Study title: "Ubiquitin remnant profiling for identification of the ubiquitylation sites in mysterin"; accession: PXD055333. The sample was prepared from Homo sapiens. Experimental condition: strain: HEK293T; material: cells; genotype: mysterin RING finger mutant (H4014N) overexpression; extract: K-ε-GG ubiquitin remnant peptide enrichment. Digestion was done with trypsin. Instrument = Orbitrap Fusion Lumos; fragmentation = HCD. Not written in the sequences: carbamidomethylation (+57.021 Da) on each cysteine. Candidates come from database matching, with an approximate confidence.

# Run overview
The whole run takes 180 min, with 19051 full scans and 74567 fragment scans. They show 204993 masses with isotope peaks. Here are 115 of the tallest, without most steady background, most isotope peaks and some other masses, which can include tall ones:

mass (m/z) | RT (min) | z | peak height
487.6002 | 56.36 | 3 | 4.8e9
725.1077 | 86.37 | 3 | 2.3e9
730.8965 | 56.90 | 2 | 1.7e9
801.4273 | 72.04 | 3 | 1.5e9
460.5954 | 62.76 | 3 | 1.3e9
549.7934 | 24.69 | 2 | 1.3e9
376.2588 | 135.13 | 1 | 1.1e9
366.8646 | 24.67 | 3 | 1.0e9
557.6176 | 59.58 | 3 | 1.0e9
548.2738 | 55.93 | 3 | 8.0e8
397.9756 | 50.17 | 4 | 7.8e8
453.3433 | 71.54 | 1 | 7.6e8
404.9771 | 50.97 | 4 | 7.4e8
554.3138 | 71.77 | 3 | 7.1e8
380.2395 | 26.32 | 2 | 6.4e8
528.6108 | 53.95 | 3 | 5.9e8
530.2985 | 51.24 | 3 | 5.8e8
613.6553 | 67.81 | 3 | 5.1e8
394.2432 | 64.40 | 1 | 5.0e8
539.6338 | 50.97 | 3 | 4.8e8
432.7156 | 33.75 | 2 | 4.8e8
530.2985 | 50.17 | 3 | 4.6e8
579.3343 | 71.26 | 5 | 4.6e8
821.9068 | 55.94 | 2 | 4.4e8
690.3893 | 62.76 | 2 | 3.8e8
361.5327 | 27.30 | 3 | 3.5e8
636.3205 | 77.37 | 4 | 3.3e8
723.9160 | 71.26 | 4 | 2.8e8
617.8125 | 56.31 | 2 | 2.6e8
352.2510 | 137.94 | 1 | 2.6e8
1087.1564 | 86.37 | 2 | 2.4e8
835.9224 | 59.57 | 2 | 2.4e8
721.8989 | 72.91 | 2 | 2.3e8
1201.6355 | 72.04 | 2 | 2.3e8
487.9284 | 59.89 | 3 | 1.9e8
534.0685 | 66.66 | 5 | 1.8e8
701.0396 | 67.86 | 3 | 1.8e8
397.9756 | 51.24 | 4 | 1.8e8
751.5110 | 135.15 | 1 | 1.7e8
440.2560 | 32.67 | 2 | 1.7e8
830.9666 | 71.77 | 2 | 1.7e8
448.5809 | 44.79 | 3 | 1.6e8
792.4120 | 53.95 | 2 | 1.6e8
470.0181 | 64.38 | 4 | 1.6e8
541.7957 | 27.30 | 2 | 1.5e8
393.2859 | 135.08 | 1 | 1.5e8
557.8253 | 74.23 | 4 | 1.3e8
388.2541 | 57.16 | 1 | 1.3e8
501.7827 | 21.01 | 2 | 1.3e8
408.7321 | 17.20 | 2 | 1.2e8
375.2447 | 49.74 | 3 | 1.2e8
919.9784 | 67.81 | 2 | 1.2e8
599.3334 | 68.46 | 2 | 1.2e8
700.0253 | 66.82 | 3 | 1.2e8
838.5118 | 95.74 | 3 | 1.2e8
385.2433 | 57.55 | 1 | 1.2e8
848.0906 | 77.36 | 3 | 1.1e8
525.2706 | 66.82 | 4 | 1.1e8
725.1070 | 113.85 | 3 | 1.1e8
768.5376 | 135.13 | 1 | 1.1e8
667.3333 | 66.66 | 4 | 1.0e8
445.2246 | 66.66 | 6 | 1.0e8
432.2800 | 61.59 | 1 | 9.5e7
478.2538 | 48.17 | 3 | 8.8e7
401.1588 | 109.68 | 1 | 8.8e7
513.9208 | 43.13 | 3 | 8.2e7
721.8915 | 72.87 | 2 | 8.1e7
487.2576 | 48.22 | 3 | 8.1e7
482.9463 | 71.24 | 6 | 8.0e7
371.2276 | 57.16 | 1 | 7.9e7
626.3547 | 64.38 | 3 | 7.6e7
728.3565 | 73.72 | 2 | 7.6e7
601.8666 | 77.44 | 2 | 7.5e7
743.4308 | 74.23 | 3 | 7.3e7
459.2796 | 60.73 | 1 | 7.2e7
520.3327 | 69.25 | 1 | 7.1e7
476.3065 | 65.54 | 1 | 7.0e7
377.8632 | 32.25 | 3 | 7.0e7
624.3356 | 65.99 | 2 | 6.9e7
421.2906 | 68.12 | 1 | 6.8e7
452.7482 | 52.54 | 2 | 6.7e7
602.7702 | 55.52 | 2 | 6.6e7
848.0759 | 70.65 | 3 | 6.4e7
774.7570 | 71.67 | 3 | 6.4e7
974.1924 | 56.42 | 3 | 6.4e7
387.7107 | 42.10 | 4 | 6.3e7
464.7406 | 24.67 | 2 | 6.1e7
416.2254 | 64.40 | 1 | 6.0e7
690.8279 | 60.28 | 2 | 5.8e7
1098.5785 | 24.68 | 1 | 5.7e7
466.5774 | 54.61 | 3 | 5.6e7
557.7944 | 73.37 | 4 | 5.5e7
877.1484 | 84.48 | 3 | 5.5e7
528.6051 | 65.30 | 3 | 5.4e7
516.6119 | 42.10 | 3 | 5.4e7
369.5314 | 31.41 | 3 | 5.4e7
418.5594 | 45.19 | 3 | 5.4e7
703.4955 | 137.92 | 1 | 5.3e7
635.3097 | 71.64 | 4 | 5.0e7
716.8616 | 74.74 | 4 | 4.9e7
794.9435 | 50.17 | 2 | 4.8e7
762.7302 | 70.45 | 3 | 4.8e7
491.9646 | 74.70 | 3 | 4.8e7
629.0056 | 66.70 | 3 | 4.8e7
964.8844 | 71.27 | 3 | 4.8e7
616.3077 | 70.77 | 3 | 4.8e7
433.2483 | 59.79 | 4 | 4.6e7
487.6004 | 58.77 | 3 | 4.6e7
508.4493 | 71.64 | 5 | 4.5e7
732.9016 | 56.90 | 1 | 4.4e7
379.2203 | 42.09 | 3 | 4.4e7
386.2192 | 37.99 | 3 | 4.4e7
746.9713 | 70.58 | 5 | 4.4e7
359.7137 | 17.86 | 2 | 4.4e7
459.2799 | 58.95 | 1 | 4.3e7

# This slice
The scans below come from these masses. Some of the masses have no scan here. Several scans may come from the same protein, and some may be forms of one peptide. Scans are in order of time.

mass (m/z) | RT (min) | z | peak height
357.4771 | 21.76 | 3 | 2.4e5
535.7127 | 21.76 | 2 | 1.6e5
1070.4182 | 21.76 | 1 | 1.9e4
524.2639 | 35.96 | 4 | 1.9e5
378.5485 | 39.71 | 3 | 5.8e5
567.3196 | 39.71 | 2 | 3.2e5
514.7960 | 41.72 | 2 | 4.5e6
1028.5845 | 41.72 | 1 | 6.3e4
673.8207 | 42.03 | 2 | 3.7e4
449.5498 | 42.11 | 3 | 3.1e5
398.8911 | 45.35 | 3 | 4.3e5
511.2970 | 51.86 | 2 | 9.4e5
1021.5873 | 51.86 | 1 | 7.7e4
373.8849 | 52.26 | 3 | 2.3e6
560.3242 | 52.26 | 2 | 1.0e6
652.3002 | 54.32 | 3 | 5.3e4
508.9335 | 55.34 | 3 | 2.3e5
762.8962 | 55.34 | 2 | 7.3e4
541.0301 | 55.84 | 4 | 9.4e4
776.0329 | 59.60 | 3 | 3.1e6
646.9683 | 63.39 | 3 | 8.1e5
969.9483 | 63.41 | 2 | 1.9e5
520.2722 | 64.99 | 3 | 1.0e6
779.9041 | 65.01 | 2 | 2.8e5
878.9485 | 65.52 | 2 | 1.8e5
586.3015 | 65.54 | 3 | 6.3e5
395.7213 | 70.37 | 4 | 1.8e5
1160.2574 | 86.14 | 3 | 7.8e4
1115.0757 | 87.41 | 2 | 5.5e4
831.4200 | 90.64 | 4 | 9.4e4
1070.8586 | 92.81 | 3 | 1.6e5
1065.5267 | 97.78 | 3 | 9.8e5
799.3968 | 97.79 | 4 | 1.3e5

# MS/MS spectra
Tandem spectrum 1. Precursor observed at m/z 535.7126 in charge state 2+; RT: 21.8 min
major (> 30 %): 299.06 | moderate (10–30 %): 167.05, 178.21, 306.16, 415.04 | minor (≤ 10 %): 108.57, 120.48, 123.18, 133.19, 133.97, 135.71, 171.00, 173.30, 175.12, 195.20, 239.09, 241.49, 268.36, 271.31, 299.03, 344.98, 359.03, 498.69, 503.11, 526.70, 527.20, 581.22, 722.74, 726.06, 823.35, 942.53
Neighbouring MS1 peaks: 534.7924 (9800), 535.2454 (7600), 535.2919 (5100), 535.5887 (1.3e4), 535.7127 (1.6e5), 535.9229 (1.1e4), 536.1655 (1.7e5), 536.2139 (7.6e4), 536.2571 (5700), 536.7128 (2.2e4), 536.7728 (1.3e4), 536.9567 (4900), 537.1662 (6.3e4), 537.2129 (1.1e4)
Candidates:
#1 CSK(gg)CDMR	0.90
Fragment matches:
175.12,y1
306.16,y2
526.70,p-H2O 2+
527.20,p-NH3 2+
581.22,y4
823.35,y5

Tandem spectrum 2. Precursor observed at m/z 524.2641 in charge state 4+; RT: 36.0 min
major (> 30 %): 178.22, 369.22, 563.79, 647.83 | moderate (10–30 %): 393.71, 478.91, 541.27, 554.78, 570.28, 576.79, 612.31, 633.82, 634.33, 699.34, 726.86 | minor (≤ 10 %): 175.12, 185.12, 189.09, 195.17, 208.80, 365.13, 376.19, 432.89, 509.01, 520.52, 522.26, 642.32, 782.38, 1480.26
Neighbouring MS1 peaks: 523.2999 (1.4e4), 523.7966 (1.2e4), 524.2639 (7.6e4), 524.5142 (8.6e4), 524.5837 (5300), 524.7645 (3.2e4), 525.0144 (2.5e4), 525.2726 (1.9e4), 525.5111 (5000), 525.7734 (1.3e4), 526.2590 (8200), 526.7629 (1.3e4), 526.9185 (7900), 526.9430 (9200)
Candidates:
#1 TRRPK(gg)EEDPATGTGDPPR	0.90
Fragment matches:
175.12,y1
185.12,y3 2+
369.22,y3
376.19,b8 3+
541.27,y5
554.78,b8-H2O 2+
563.79,b8 2+
612.31,b9 2+
642.32,y6
647.83,b10 2+
699.34,y7
726.86,b12 2+
782.38,y8-H2O

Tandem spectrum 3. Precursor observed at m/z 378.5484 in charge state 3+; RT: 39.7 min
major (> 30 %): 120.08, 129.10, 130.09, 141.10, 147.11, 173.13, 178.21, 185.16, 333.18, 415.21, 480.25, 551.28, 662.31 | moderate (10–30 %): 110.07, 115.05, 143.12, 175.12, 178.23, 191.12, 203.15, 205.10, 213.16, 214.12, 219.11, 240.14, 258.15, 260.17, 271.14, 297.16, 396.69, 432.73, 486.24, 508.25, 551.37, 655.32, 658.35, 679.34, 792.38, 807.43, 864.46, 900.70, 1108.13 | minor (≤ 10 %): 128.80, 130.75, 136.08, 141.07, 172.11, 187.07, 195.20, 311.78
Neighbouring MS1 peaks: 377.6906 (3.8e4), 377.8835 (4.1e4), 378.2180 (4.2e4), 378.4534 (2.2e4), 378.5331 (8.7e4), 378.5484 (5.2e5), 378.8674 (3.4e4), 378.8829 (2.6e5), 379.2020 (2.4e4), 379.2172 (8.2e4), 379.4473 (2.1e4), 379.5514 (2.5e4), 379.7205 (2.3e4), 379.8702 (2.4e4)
Candidates:
#1 VLK(gg)QAFGEK	0.99
Fragment matches:
120.08,imm(F)
129.10,y1-H2O
130.09,y1-NH3
147.11,y1
185.16,a2
187.07,internal GE
191.12,internal AF-CO
205.10,internal FG
213.16,b2
219.11,internal AF
258.15,y2-H2O
333.18,y3
480.25,y4
551.28,y5
662.31,y6-NH3
679.34,y6

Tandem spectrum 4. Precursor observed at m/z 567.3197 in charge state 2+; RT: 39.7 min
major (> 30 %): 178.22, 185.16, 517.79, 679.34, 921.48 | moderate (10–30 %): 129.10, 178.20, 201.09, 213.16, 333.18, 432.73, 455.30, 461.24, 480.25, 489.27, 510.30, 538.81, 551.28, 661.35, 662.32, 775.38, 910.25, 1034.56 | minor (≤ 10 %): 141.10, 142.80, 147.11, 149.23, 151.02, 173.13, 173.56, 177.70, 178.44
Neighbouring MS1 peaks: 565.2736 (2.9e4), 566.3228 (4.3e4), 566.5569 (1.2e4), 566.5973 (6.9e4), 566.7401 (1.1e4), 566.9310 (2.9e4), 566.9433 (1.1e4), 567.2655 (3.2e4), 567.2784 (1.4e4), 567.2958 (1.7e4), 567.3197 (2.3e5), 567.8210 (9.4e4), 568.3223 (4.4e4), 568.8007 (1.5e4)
The same neutral mass as scan 3, at another charge and at about the same time. The peaks in common include scan 3's b2, y1, y3, y4, y5 and y6.
Candidates:
#1 VLK(gg)QAFGEK	0.99
Fragment matches:
129.10,y1-H2O
147.11,y1
185.16,a2
213.16,b2
333.18,y3
455.30,b3
461.24,y7 2+
480.25,y4
517.79,y8 2+
551.28,y5
662.32,y6-NH3
679.34,y6
921.48,y7
1034.56,y8

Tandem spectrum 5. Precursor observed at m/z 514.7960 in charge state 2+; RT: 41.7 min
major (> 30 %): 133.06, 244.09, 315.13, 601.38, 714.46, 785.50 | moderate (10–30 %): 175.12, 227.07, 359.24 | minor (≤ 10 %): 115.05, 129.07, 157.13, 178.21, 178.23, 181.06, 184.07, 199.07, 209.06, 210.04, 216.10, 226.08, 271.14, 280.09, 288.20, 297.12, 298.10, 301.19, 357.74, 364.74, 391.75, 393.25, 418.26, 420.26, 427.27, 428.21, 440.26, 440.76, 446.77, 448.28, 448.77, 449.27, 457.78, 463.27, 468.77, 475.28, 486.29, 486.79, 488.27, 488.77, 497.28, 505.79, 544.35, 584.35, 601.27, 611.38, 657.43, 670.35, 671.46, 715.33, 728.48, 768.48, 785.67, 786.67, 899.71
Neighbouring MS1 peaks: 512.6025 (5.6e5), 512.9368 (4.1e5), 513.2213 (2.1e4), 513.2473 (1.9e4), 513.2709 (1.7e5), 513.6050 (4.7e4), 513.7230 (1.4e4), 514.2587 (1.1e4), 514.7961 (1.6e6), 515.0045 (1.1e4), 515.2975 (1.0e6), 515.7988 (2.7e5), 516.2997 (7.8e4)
Candidates:
#1 DQALK(gg)ALR	0.99
Fragment matches:
175.12,y1
216.10,a2
226.08,b2-H2O
227.07,b2-NH3
244.09,b2
288.20,y2
297.12,b3-H2O
298.10,b3-NH3
301.19,y4 2+
315.13,b3
357.74,y5 2+
359.24,y3
393.25,y6 2+
427.27,internal ALK(gg)
428.21,b4
448.77,y7-NH3 2+
505.79,p-H2O 2+
584.35,y4-NH3
601.38,y4
670.35,b5
714.46,y5
768.48,y6-NH3
785.50,y6

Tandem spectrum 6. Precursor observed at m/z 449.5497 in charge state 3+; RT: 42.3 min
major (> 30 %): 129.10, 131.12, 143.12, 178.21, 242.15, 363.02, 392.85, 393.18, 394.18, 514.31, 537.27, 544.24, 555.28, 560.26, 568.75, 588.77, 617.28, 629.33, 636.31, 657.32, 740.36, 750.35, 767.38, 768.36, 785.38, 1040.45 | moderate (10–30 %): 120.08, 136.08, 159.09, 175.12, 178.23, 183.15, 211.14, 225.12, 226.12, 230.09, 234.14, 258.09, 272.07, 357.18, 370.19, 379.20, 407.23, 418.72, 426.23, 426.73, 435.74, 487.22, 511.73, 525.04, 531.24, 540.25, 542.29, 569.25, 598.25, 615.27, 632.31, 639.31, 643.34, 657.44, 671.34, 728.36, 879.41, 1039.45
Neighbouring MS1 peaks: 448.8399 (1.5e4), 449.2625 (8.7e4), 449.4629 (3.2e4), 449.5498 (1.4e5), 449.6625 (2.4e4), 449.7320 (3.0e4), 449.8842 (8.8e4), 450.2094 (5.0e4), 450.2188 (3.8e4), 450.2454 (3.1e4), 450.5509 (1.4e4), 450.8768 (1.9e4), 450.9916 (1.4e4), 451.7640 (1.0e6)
Candidates:
#1 IPPCGWK(gg)CSK	0.99
Fragment matches:
129.10,y1-H2O
159.09,imm(W)
183.15,a2
211.14,b2
234.14,y2
394.18,y3
568.75,y8 2+
617.28,y9 2+
636.31,y4
879.41,y6
1039.45,y7

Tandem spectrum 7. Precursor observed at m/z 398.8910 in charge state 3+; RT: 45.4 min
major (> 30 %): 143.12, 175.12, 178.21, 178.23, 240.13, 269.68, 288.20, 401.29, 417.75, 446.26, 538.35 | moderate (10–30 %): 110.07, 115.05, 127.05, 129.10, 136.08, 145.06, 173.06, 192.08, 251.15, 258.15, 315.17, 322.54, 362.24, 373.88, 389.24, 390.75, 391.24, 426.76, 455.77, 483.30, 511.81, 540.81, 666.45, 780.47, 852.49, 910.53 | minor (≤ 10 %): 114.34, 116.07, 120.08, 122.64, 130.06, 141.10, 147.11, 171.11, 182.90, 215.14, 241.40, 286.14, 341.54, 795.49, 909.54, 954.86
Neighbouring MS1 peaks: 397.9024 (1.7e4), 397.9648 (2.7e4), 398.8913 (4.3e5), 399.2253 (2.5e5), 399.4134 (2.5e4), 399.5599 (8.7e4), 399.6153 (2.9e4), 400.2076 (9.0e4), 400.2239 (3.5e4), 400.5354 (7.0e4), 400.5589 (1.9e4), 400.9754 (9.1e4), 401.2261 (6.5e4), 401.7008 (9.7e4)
Candidates: unassigned

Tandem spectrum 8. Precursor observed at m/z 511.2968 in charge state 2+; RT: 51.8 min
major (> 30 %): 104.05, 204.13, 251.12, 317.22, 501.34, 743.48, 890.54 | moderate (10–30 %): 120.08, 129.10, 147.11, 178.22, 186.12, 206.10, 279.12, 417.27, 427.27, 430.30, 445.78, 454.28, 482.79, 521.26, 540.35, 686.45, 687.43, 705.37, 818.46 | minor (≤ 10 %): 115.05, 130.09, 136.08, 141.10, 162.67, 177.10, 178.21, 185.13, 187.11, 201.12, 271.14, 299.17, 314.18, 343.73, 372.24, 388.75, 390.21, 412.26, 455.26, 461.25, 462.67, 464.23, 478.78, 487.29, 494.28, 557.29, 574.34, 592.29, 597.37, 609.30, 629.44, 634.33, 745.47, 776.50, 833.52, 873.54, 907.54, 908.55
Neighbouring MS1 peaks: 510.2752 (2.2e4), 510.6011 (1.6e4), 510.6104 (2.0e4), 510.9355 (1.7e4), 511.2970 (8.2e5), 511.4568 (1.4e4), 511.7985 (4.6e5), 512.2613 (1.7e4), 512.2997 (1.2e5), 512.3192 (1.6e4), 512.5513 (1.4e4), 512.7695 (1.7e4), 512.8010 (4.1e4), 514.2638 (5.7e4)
Candidates:
#1 MFK(gg)ALIGK	0.99
Fragment matches:
104.05,imm(M)
120.08,imm(F)
129.10,y1-H2O
130.09,y1-NH3
147.11,y1
185.13,internal AL
186.12,y2-H2O
187.11,y2-NH3
204.13,y2
251.12,a2
279.12,b2
314.18,internal K(gg)A
317.22,y3
372.24,y6 2+
390.21,internal FK(gg)
427.27,internal K(gg)AL
430.30,y4
445.78,y7 2+
461.25,internal FK(gg)A
501.34,y5
521.26,b3
540.35,internal K(gg)ALI
574.34,internal FK(gg)AL
592.29,b4
705.37,b5
743.48,y6
818.46,b6
890.54,y7

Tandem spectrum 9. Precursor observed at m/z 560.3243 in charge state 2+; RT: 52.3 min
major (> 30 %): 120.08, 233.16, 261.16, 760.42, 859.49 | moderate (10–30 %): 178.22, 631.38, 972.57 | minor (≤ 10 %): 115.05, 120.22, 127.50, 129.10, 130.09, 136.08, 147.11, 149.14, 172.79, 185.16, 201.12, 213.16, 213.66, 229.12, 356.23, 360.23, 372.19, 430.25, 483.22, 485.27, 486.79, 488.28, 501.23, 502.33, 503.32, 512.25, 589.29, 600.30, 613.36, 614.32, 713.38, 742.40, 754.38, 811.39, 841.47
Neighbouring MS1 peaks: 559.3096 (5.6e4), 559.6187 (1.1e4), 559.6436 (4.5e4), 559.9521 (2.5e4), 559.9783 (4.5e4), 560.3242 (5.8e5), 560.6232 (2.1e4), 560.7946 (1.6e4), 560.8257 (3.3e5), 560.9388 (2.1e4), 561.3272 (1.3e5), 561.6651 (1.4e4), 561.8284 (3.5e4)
Candidates:
#1 FLVEEK(gg)IK	0.99
Fragment matches:
120.08,imm(F)
129.10,y1-H2O
130.09,y1-NH3
147.11,y1
185.16,internal LV-CO
201.12,internal VE-CO
213.16,internal LV
229.12,internal VE
233.16,a2
261.16,b2
356.23,internal K(gg)I
360.23,b3
372.19,internal EK(gg)
430.25,y6 2+
483.22,internal EEK(gg)-H2O
486.79,y7 2+
501.23,internal EEK(gg)
502.33,y3
600.30,b5-H2O
614.32,internal EEK(gg)I
631.38,y4
742.40,y5-H2O
760.42,y5
859.49,y6
972.57,y7

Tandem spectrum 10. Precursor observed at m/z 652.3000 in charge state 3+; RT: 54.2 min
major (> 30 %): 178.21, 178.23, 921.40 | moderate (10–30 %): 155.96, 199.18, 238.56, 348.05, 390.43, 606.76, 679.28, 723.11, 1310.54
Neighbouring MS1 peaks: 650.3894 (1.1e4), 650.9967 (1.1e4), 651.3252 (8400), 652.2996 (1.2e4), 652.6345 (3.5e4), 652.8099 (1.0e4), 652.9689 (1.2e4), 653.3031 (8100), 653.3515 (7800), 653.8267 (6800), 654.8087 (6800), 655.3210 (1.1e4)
Candidates:
#1 TDK(gg)TMTELEIDM(ox)NQR	0.60
Fragment matches:
679.28,y5
921.40,b7

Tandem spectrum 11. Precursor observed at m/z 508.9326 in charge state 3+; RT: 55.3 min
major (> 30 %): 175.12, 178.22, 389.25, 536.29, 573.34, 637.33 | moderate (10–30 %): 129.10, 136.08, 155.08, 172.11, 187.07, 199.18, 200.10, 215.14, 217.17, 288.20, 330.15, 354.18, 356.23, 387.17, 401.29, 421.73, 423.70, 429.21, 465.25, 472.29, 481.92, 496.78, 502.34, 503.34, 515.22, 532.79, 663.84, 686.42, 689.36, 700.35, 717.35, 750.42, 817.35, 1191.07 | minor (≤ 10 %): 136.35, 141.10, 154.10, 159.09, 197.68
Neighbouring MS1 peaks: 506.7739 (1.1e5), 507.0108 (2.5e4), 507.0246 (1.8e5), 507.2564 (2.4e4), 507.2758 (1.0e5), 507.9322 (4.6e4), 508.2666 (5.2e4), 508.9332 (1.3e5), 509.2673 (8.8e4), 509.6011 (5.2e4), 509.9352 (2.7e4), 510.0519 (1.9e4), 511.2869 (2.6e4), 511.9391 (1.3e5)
Candidates:
#1 QAFGEK(gg)ITM(ox)TIR	0.99
Fragment matches:
172.11,a2
175.12,y1
200.10,b2
288.20,y2
330.15,b3-NH3
387.17,b4-NH3
389.25,y3
429.21,internal GEK(gg)
472.29,y4-CH4SO
496.78,y7 2+
515.22,b5-H2O
536.29,y4
573.34,y5-CH4SO
637.33,y5
686.42,y6-CH4SO
750.42,y6

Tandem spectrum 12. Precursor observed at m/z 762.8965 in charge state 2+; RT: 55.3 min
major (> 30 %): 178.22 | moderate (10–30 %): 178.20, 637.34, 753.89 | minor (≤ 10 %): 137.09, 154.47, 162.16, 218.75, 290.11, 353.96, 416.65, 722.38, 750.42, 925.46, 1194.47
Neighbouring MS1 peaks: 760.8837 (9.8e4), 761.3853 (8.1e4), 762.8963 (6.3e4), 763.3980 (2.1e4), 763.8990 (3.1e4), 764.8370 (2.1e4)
Candidates:
#1 QAFGEK(gg)ITM(ox)TIR	0.60
Fragment matches:
637.34,y5
750.42,y6
753.89,p-H2O 2+

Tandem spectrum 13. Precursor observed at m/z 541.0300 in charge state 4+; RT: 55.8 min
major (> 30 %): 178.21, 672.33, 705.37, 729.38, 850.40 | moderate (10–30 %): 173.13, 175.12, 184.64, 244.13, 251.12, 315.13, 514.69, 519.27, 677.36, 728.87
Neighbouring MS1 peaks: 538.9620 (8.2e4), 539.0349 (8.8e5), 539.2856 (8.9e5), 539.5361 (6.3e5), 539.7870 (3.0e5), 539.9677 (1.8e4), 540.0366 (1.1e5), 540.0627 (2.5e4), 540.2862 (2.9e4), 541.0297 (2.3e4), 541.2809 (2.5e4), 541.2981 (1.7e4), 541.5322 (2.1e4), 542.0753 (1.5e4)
Candidates:
#1 MFK(gg)ALIGK(gg)GHPEFSTNR	0.35
Fragment matches:
175.12,y1
251.12,a2
672.33,y11 2+
677.36,y16 3+
705.37,b5
728.87,y12 2+
850.40,y7

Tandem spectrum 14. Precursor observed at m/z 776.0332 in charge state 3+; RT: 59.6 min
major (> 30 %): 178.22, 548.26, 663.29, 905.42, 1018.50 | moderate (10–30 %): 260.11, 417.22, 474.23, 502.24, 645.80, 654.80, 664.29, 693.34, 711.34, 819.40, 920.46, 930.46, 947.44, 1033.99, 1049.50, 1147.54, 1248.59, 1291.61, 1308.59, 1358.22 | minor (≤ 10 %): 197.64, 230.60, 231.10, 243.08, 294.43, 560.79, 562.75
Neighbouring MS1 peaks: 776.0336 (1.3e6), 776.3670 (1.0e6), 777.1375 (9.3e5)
Candidates:
#1 MQK(gg)TDKTMTELEIDMNQR	0.75
#2 MQKTDK(gg)TMTELEIDMNQR	0.25
The doubt is over which residue is modified.
Fragment matches for the first candidate:
231.10,internal TE
243.08,b2-NH3
260.11,b2
417.22,y3
474.23,b7 2+
502.24,b3
548.26,y4
645.80,b10-H2O 2+
654.80,b10 2+
663.29,y5
711.34,b11 2+
905.42,y7
1018.50,y8
1033.99,y16 2+
1147.54,y9
1248.59,y10
1308.59,b10

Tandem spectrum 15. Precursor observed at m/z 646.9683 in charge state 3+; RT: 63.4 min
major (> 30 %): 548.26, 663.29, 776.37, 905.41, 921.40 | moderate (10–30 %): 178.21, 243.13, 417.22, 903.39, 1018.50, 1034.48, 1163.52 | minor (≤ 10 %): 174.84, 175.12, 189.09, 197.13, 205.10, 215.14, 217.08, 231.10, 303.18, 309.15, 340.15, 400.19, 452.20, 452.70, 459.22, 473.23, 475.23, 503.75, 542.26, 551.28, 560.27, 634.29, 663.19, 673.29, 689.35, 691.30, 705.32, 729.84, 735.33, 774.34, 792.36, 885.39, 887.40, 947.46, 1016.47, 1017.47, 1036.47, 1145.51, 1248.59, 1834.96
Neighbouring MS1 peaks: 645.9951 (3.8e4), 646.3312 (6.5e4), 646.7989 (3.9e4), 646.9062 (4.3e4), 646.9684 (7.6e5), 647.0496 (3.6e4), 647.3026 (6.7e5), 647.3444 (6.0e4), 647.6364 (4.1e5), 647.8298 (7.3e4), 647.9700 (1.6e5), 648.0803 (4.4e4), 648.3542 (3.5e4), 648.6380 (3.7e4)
Candidates:
#1 TDK(gg)TMTELEIDMNQR	0.99
Fragment matches:
175.12,y1
189.09,a2
215.14,internal EL-CO
217.08,b2
231.10,internal TE
243.13,internal EL
303.18,y2
400.19,y3-NH3
417.22,y3
452.20,b7-H2O 2+
452.70,b7-H2O 2+ M+1
459.22,b3
475.23,internal K(gg)TM
548.26,y4
560.27,b4
663.29,y5
673.29,b5-H2O
774.34,b6-H2O
776.37,y6
792.36,b6
887.40,y7-H2O
903.39,b7-H2O
905.41,y7
921.40,b7
1016.47,b8-H2O
1017.47,b8-H2O M+1
1018.50,y8
1034.48,b8
1145.51,b9-H2O
1163.52,b9
1248.59,y10

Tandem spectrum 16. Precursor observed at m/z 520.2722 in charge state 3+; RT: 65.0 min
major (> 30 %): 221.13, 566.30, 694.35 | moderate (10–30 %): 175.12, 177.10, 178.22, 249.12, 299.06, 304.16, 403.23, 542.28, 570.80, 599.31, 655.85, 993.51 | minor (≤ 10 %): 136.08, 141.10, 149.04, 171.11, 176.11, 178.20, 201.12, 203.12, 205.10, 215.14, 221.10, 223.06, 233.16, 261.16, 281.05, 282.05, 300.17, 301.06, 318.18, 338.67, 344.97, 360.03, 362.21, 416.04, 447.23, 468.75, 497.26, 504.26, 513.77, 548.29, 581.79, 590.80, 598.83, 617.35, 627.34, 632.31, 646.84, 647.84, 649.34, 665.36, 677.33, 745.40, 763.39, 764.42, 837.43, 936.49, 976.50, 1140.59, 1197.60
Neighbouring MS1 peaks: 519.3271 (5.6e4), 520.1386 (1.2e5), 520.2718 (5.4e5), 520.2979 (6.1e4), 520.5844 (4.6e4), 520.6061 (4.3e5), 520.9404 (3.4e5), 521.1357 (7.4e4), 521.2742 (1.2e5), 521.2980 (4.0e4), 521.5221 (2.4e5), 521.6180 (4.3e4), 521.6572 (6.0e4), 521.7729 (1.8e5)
Candidates:
#1 TFLGFGK(gg)QYVER	0.99
Fragment matches:
136.08,imm(Y)
171.11,internal LG
175.12,y1
177.10,internal GF-CO
205.10,internal GF
221.13,a2
233.16,internal FL-CO
249.12,b2
261.16,internal FL
300.17,internal GK(gg)
304.16,y2
318.18,internal FLG
338.67,y5-H2O 2+
362.21,b3
403.23,y3
447.23,internal FGK(gg)
468.75,y6 2+
497.26,b8 2+
504.26,internal GFGK(gg)
548.29,b5-H2O
566.30,b5
570.80,y8 2+
590.80,y9-NH3 2+
599.31,y9 2+
646.84,y10-H2O 2+
655.85,y10 2+
677.33,y5-NH3
694.35,y5
936.49,y6
976.50,b8-NH3
993.51,b8
1140.59,y8
1197.60,y9

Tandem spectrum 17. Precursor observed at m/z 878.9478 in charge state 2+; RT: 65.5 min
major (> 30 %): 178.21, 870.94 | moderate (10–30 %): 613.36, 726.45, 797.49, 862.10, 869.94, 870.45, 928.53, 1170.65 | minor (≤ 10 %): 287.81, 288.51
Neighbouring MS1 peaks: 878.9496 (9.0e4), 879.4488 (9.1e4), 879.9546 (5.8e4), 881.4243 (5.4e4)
Candidates:
#1 QAEEEK(gg)MALPELVR	0.90
Fragment matches:
613.36,y5
726.45,y6
797.49,y7
869.94,p-H2O 2+
870.45,p-NH3 2+
870.94,p-NH3 2+ M+1
928.53,y8
1170.65,y9

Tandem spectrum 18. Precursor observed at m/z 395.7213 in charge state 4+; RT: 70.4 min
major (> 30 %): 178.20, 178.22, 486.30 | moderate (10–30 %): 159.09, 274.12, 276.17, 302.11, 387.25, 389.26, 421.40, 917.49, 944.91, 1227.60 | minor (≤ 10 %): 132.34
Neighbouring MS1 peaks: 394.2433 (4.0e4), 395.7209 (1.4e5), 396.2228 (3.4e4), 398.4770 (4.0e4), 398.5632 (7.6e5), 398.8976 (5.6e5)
Candidates:
#1 KFTFGLDWVPK(gg)K	0.80
#2 KFTFGLDWVPKK(gg)	0.05
The doubt is over which residue is modified.
Fragment matches for the first candidate:
159.09,imm(W)
276.17,b2
389.26,y2
486.30,y3

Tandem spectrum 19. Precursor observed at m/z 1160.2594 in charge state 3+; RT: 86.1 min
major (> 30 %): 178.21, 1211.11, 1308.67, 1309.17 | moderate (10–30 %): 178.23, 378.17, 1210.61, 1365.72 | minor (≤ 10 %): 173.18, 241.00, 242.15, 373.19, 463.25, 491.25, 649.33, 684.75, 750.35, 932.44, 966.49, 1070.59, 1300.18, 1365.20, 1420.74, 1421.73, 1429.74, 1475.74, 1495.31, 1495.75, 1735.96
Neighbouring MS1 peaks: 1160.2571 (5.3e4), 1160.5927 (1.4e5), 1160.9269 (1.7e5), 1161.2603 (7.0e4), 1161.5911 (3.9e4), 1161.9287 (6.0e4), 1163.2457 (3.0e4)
Candidates:
#1 VDYIMQLPVPMDAALNKEELLEYEEKK(gg)R	0.25
#2 VDYIMQLPVPMDAALNKEELLEYEEK(gg)KR	0.25
#3 VDYIMQLPVPMDAALNK(gg)EELLEYEEKKR	0.05
The doubt is over which residue is modified.
Fragment matches for the first candidate:
373.19,internal IMQ
378.17,b3
463.25,a4
491.25,b4
750.35,b6
966.49,y6
1210.61,y19 2+
1211.11,y19 2+ M+1
1300.18,y21-NH3 2+
1308.67,y21 2+
1309.17,y21 2+ M+1
1365.20,y22 2+
1420.74,y23-NH3 2+

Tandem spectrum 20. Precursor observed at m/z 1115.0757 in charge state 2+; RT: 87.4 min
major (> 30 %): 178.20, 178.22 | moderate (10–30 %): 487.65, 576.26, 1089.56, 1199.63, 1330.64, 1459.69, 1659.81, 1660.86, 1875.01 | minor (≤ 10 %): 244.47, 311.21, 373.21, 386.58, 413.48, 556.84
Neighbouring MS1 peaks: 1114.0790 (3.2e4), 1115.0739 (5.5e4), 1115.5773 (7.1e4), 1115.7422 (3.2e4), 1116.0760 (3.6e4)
Candidates:
#1 K(gg)LDVSIEMPEELDISQLR	0.60
Fragment matches:
1199.63,y10
1459.69,y12
1659.81,y14

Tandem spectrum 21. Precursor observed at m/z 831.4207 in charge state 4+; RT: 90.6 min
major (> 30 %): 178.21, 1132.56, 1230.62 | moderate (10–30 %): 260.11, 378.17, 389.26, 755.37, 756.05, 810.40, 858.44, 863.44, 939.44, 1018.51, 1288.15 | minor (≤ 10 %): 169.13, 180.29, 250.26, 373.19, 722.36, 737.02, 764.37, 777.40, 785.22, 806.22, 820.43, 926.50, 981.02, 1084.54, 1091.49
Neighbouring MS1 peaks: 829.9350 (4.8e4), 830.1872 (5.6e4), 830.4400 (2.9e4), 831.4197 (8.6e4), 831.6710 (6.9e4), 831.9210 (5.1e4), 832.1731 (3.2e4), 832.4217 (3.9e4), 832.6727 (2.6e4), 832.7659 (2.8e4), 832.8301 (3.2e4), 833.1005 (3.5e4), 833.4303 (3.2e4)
Candidates:
#1 VDYIMQLPVPMDAALNKEELLEYEEK(gg)K	0.85
Fragment matches:
260.11,internal MQ
373.19,internal IMQ
378.17,b3
389.26,y2
755.37,y18 3+
810.40,y5
858.44,y21 3+
863.44,b7
939.44,y6
1018.51,y16 2+
1132.56,y18 2+
1230.62,y20 2+

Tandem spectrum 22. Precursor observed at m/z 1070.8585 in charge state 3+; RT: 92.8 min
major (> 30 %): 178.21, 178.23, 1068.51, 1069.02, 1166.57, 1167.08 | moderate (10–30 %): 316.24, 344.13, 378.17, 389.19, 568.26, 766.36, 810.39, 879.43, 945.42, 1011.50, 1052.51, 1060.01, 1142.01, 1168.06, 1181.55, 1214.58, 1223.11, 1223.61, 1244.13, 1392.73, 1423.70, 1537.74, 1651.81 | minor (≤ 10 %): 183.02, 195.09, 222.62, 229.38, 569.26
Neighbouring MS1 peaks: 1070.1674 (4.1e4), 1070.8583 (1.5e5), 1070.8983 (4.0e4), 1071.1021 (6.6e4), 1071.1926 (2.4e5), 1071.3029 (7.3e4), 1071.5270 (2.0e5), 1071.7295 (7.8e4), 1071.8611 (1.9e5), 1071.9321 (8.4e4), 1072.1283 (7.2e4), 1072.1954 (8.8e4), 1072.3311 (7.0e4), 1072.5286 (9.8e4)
Candidates:
#1 VDYIM(ox)QLPVPMDAALNK(gg)EELLEYEEK	0.90
Fragment matches:
344.13,internal PMD
378.17,b3
389.19,internal IM(ox)Q
568.26,y4
766.36,b6
810.39,y6
879.43,b7
1052.51,y8
1060.01,y17-NH3 2+
1068.51,y17 2+
1069.02,y17 2+ M+1
1166.57,y19 2+
1167.08,y19 2+ M+1
1181.55,y9
1214.58,y20-NH3 2+
1223.11,y20 2+
1223.61,y20 2+ M+1
1423.70,y10
1537.74,y11

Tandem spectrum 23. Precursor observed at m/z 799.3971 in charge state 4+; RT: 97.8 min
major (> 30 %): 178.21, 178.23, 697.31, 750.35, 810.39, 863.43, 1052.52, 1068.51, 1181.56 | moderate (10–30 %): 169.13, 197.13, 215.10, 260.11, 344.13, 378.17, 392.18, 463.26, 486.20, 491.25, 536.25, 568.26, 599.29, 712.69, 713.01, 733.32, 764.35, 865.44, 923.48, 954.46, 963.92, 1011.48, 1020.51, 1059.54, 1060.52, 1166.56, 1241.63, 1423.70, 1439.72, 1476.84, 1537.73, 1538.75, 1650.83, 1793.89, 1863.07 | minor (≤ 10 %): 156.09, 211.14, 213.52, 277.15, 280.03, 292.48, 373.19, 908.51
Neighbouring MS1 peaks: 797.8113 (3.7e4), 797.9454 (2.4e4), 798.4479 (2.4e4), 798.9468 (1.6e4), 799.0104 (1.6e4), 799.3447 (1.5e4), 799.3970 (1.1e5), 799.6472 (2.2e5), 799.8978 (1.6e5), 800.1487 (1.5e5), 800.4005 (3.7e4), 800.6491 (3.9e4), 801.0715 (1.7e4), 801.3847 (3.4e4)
Relative to scan 22, the neutral mass is about 15.99 Da lighter. Recurring here: that scan's y4, y6, y8, y9, y10, y11, y17 2+ and y19 2+. Shifted by that mass: that scan's b6 to 750.35, b7 to 863.43.
Candidates:
#1 VDYIMQLPVPMDAALNK(gg)EELLEYEEK	0.99
Fragment matches:
169.13,internal PV-CO
197.13,internal PV
211.14,internal LP
215.10,b2
260.11,internal MQ
277.15,internal YI
344.13,internal PMD
373.19,internal IMQ
378.17,b3
392.18,internal DYI
463.26,a4
486.20,internal PMDAA
491.25,b4
536.25,internal YIMQ
568.26,y4
697.31,y5
712.69,y17 3+
733.32,b6-NH3
750.35,b6
810.39,y6
863.43,b7
923.48,y7
954.46,y15 2+
1011.48,y16-NH3 2+
1052.52,y8
1059.54,b9
1068.51,y17 2+
1166.56,y19 2+
1181.56,y9
1423.70,y10
1537.73,y11
1538.75,y11 M+1
1650.83,y12

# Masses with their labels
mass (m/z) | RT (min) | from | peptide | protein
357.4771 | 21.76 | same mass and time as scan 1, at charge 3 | CSK(gg)CDMR | USP5
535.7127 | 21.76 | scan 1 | CSK(gg)CDMR | USP5
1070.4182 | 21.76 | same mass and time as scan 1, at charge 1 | CSK(gg)CDMR | USP5
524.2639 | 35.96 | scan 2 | TRRPK(gg)EEDPATGTGDPPR | USP5
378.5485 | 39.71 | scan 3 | VLK(gg)QAFGEK | SDCBP
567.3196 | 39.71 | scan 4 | VLK(gg)QAFGEK | SDCBP
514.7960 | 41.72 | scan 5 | DQALK(gg)ALR | USP5
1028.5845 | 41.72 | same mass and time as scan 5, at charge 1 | DQALK(gg)ALR | USP5
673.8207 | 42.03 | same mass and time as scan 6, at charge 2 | IPPCGWK(gg)CSK | USP5
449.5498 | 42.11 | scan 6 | IPPCGWK(gg)CSK | USP5
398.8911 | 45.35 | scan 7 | unknown | -
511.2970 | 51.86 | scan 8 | MFK(gg)ALIGK | USP5
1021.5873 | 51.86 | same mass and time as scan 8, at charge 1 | MFK(gg)ALIGK | USP5
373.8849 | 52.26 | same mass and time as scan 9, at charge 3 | FLVEEK(gg)IK | USP5
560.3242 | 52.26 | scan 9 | FLVEEK(gg)IK | USP5
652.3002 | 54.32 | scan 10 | TDK(gg)TMTELEIDM(ox)NQR (uncertain) | USP5, if the peptide is right
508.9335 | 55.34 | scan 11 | QAFGEK(gg)ITM(ox)TIR | SDCBP
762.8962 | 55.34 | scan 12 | QAFGEK(gg)ITM(ox)TIR (uncertain) | SDCBP, if the peptide is right
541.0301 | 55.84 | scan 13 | MFK(gg)ALIGK(gg)GHPEFSTNR (only a guess) | USP5, if the peptide is right
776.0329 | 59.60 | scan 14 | MQK(gg)TDKTMTELEIDMNQR (site uncertain) | USP5
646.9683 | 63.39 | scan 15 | TDK(gg)TMTELEIDMNQR | USP5
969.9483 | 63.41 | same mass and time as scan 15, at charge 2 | TDK(gg)TMTELEIDMNQR | USP5
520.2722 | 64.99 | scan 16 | TFLGFGK(gg)QYVER | USP5
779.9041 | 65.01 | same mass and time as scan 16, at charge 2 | TFLGFGK(gg)QYVER | USP5
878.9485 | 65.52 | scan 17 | QAEEEK(gg)MALPELVR | USP5
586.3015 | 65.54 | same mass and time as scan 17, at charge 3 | QAEEEK(gg)MALPELVR | USP5
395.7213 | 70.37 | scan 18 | KFTFGLDWVPK(gg)K (site uncertain) | USP5 (or a close relative)
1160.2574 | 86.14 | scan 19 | VDYIMQLPVPMDAALNKEELLEYEEKK(gg)R (only a guess) | USP5, if the peptide is right
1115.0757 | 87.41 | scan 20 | K(gg)LDVSIEMPEELDISQLR (uncertain) | USP5, if the peptide is right
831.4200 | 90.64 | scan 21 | VDYIMQLPVPMDAALNKEELLEYEEK(gg)K | USP5
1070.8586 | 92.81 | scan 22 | VDYIM(ox)QLPVPMDAALNK(gg)EELLEYEEK | USP5
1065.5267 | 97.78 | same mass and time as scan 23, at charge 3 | VDYIMQLPVPMDAALNK(gg)EELLEYEEK | USP5
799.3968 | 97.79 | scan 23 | VDYIMQLPVPMDAALNK(gg)EELLEYEEK | USP5

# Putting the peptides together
- Scans 1, 2, 5, 6, 8, 9, 14, 15, 16, 17, 18, 21, 22 and 23: 13 peptides of Ubiquitin carboxyl-terminal hydrolase 5 (USP5, P45974). These scans cover residues 49-60, 76-93, 192-205, 286-303, 416-423, 463-470, 483-509, 511-524, 575-586 and 739-746 of its 858 residues. 1 of the peptides could also come from a close relative. Scans 10, 13, 19 and 20 may belong here too.
- Scans 3, 4 and 11: 2 peptides of Syntenin-1 (SDCBP, O00560). These scans cover residues 177-191 of its 298 residues. Scan 12 may belong here too.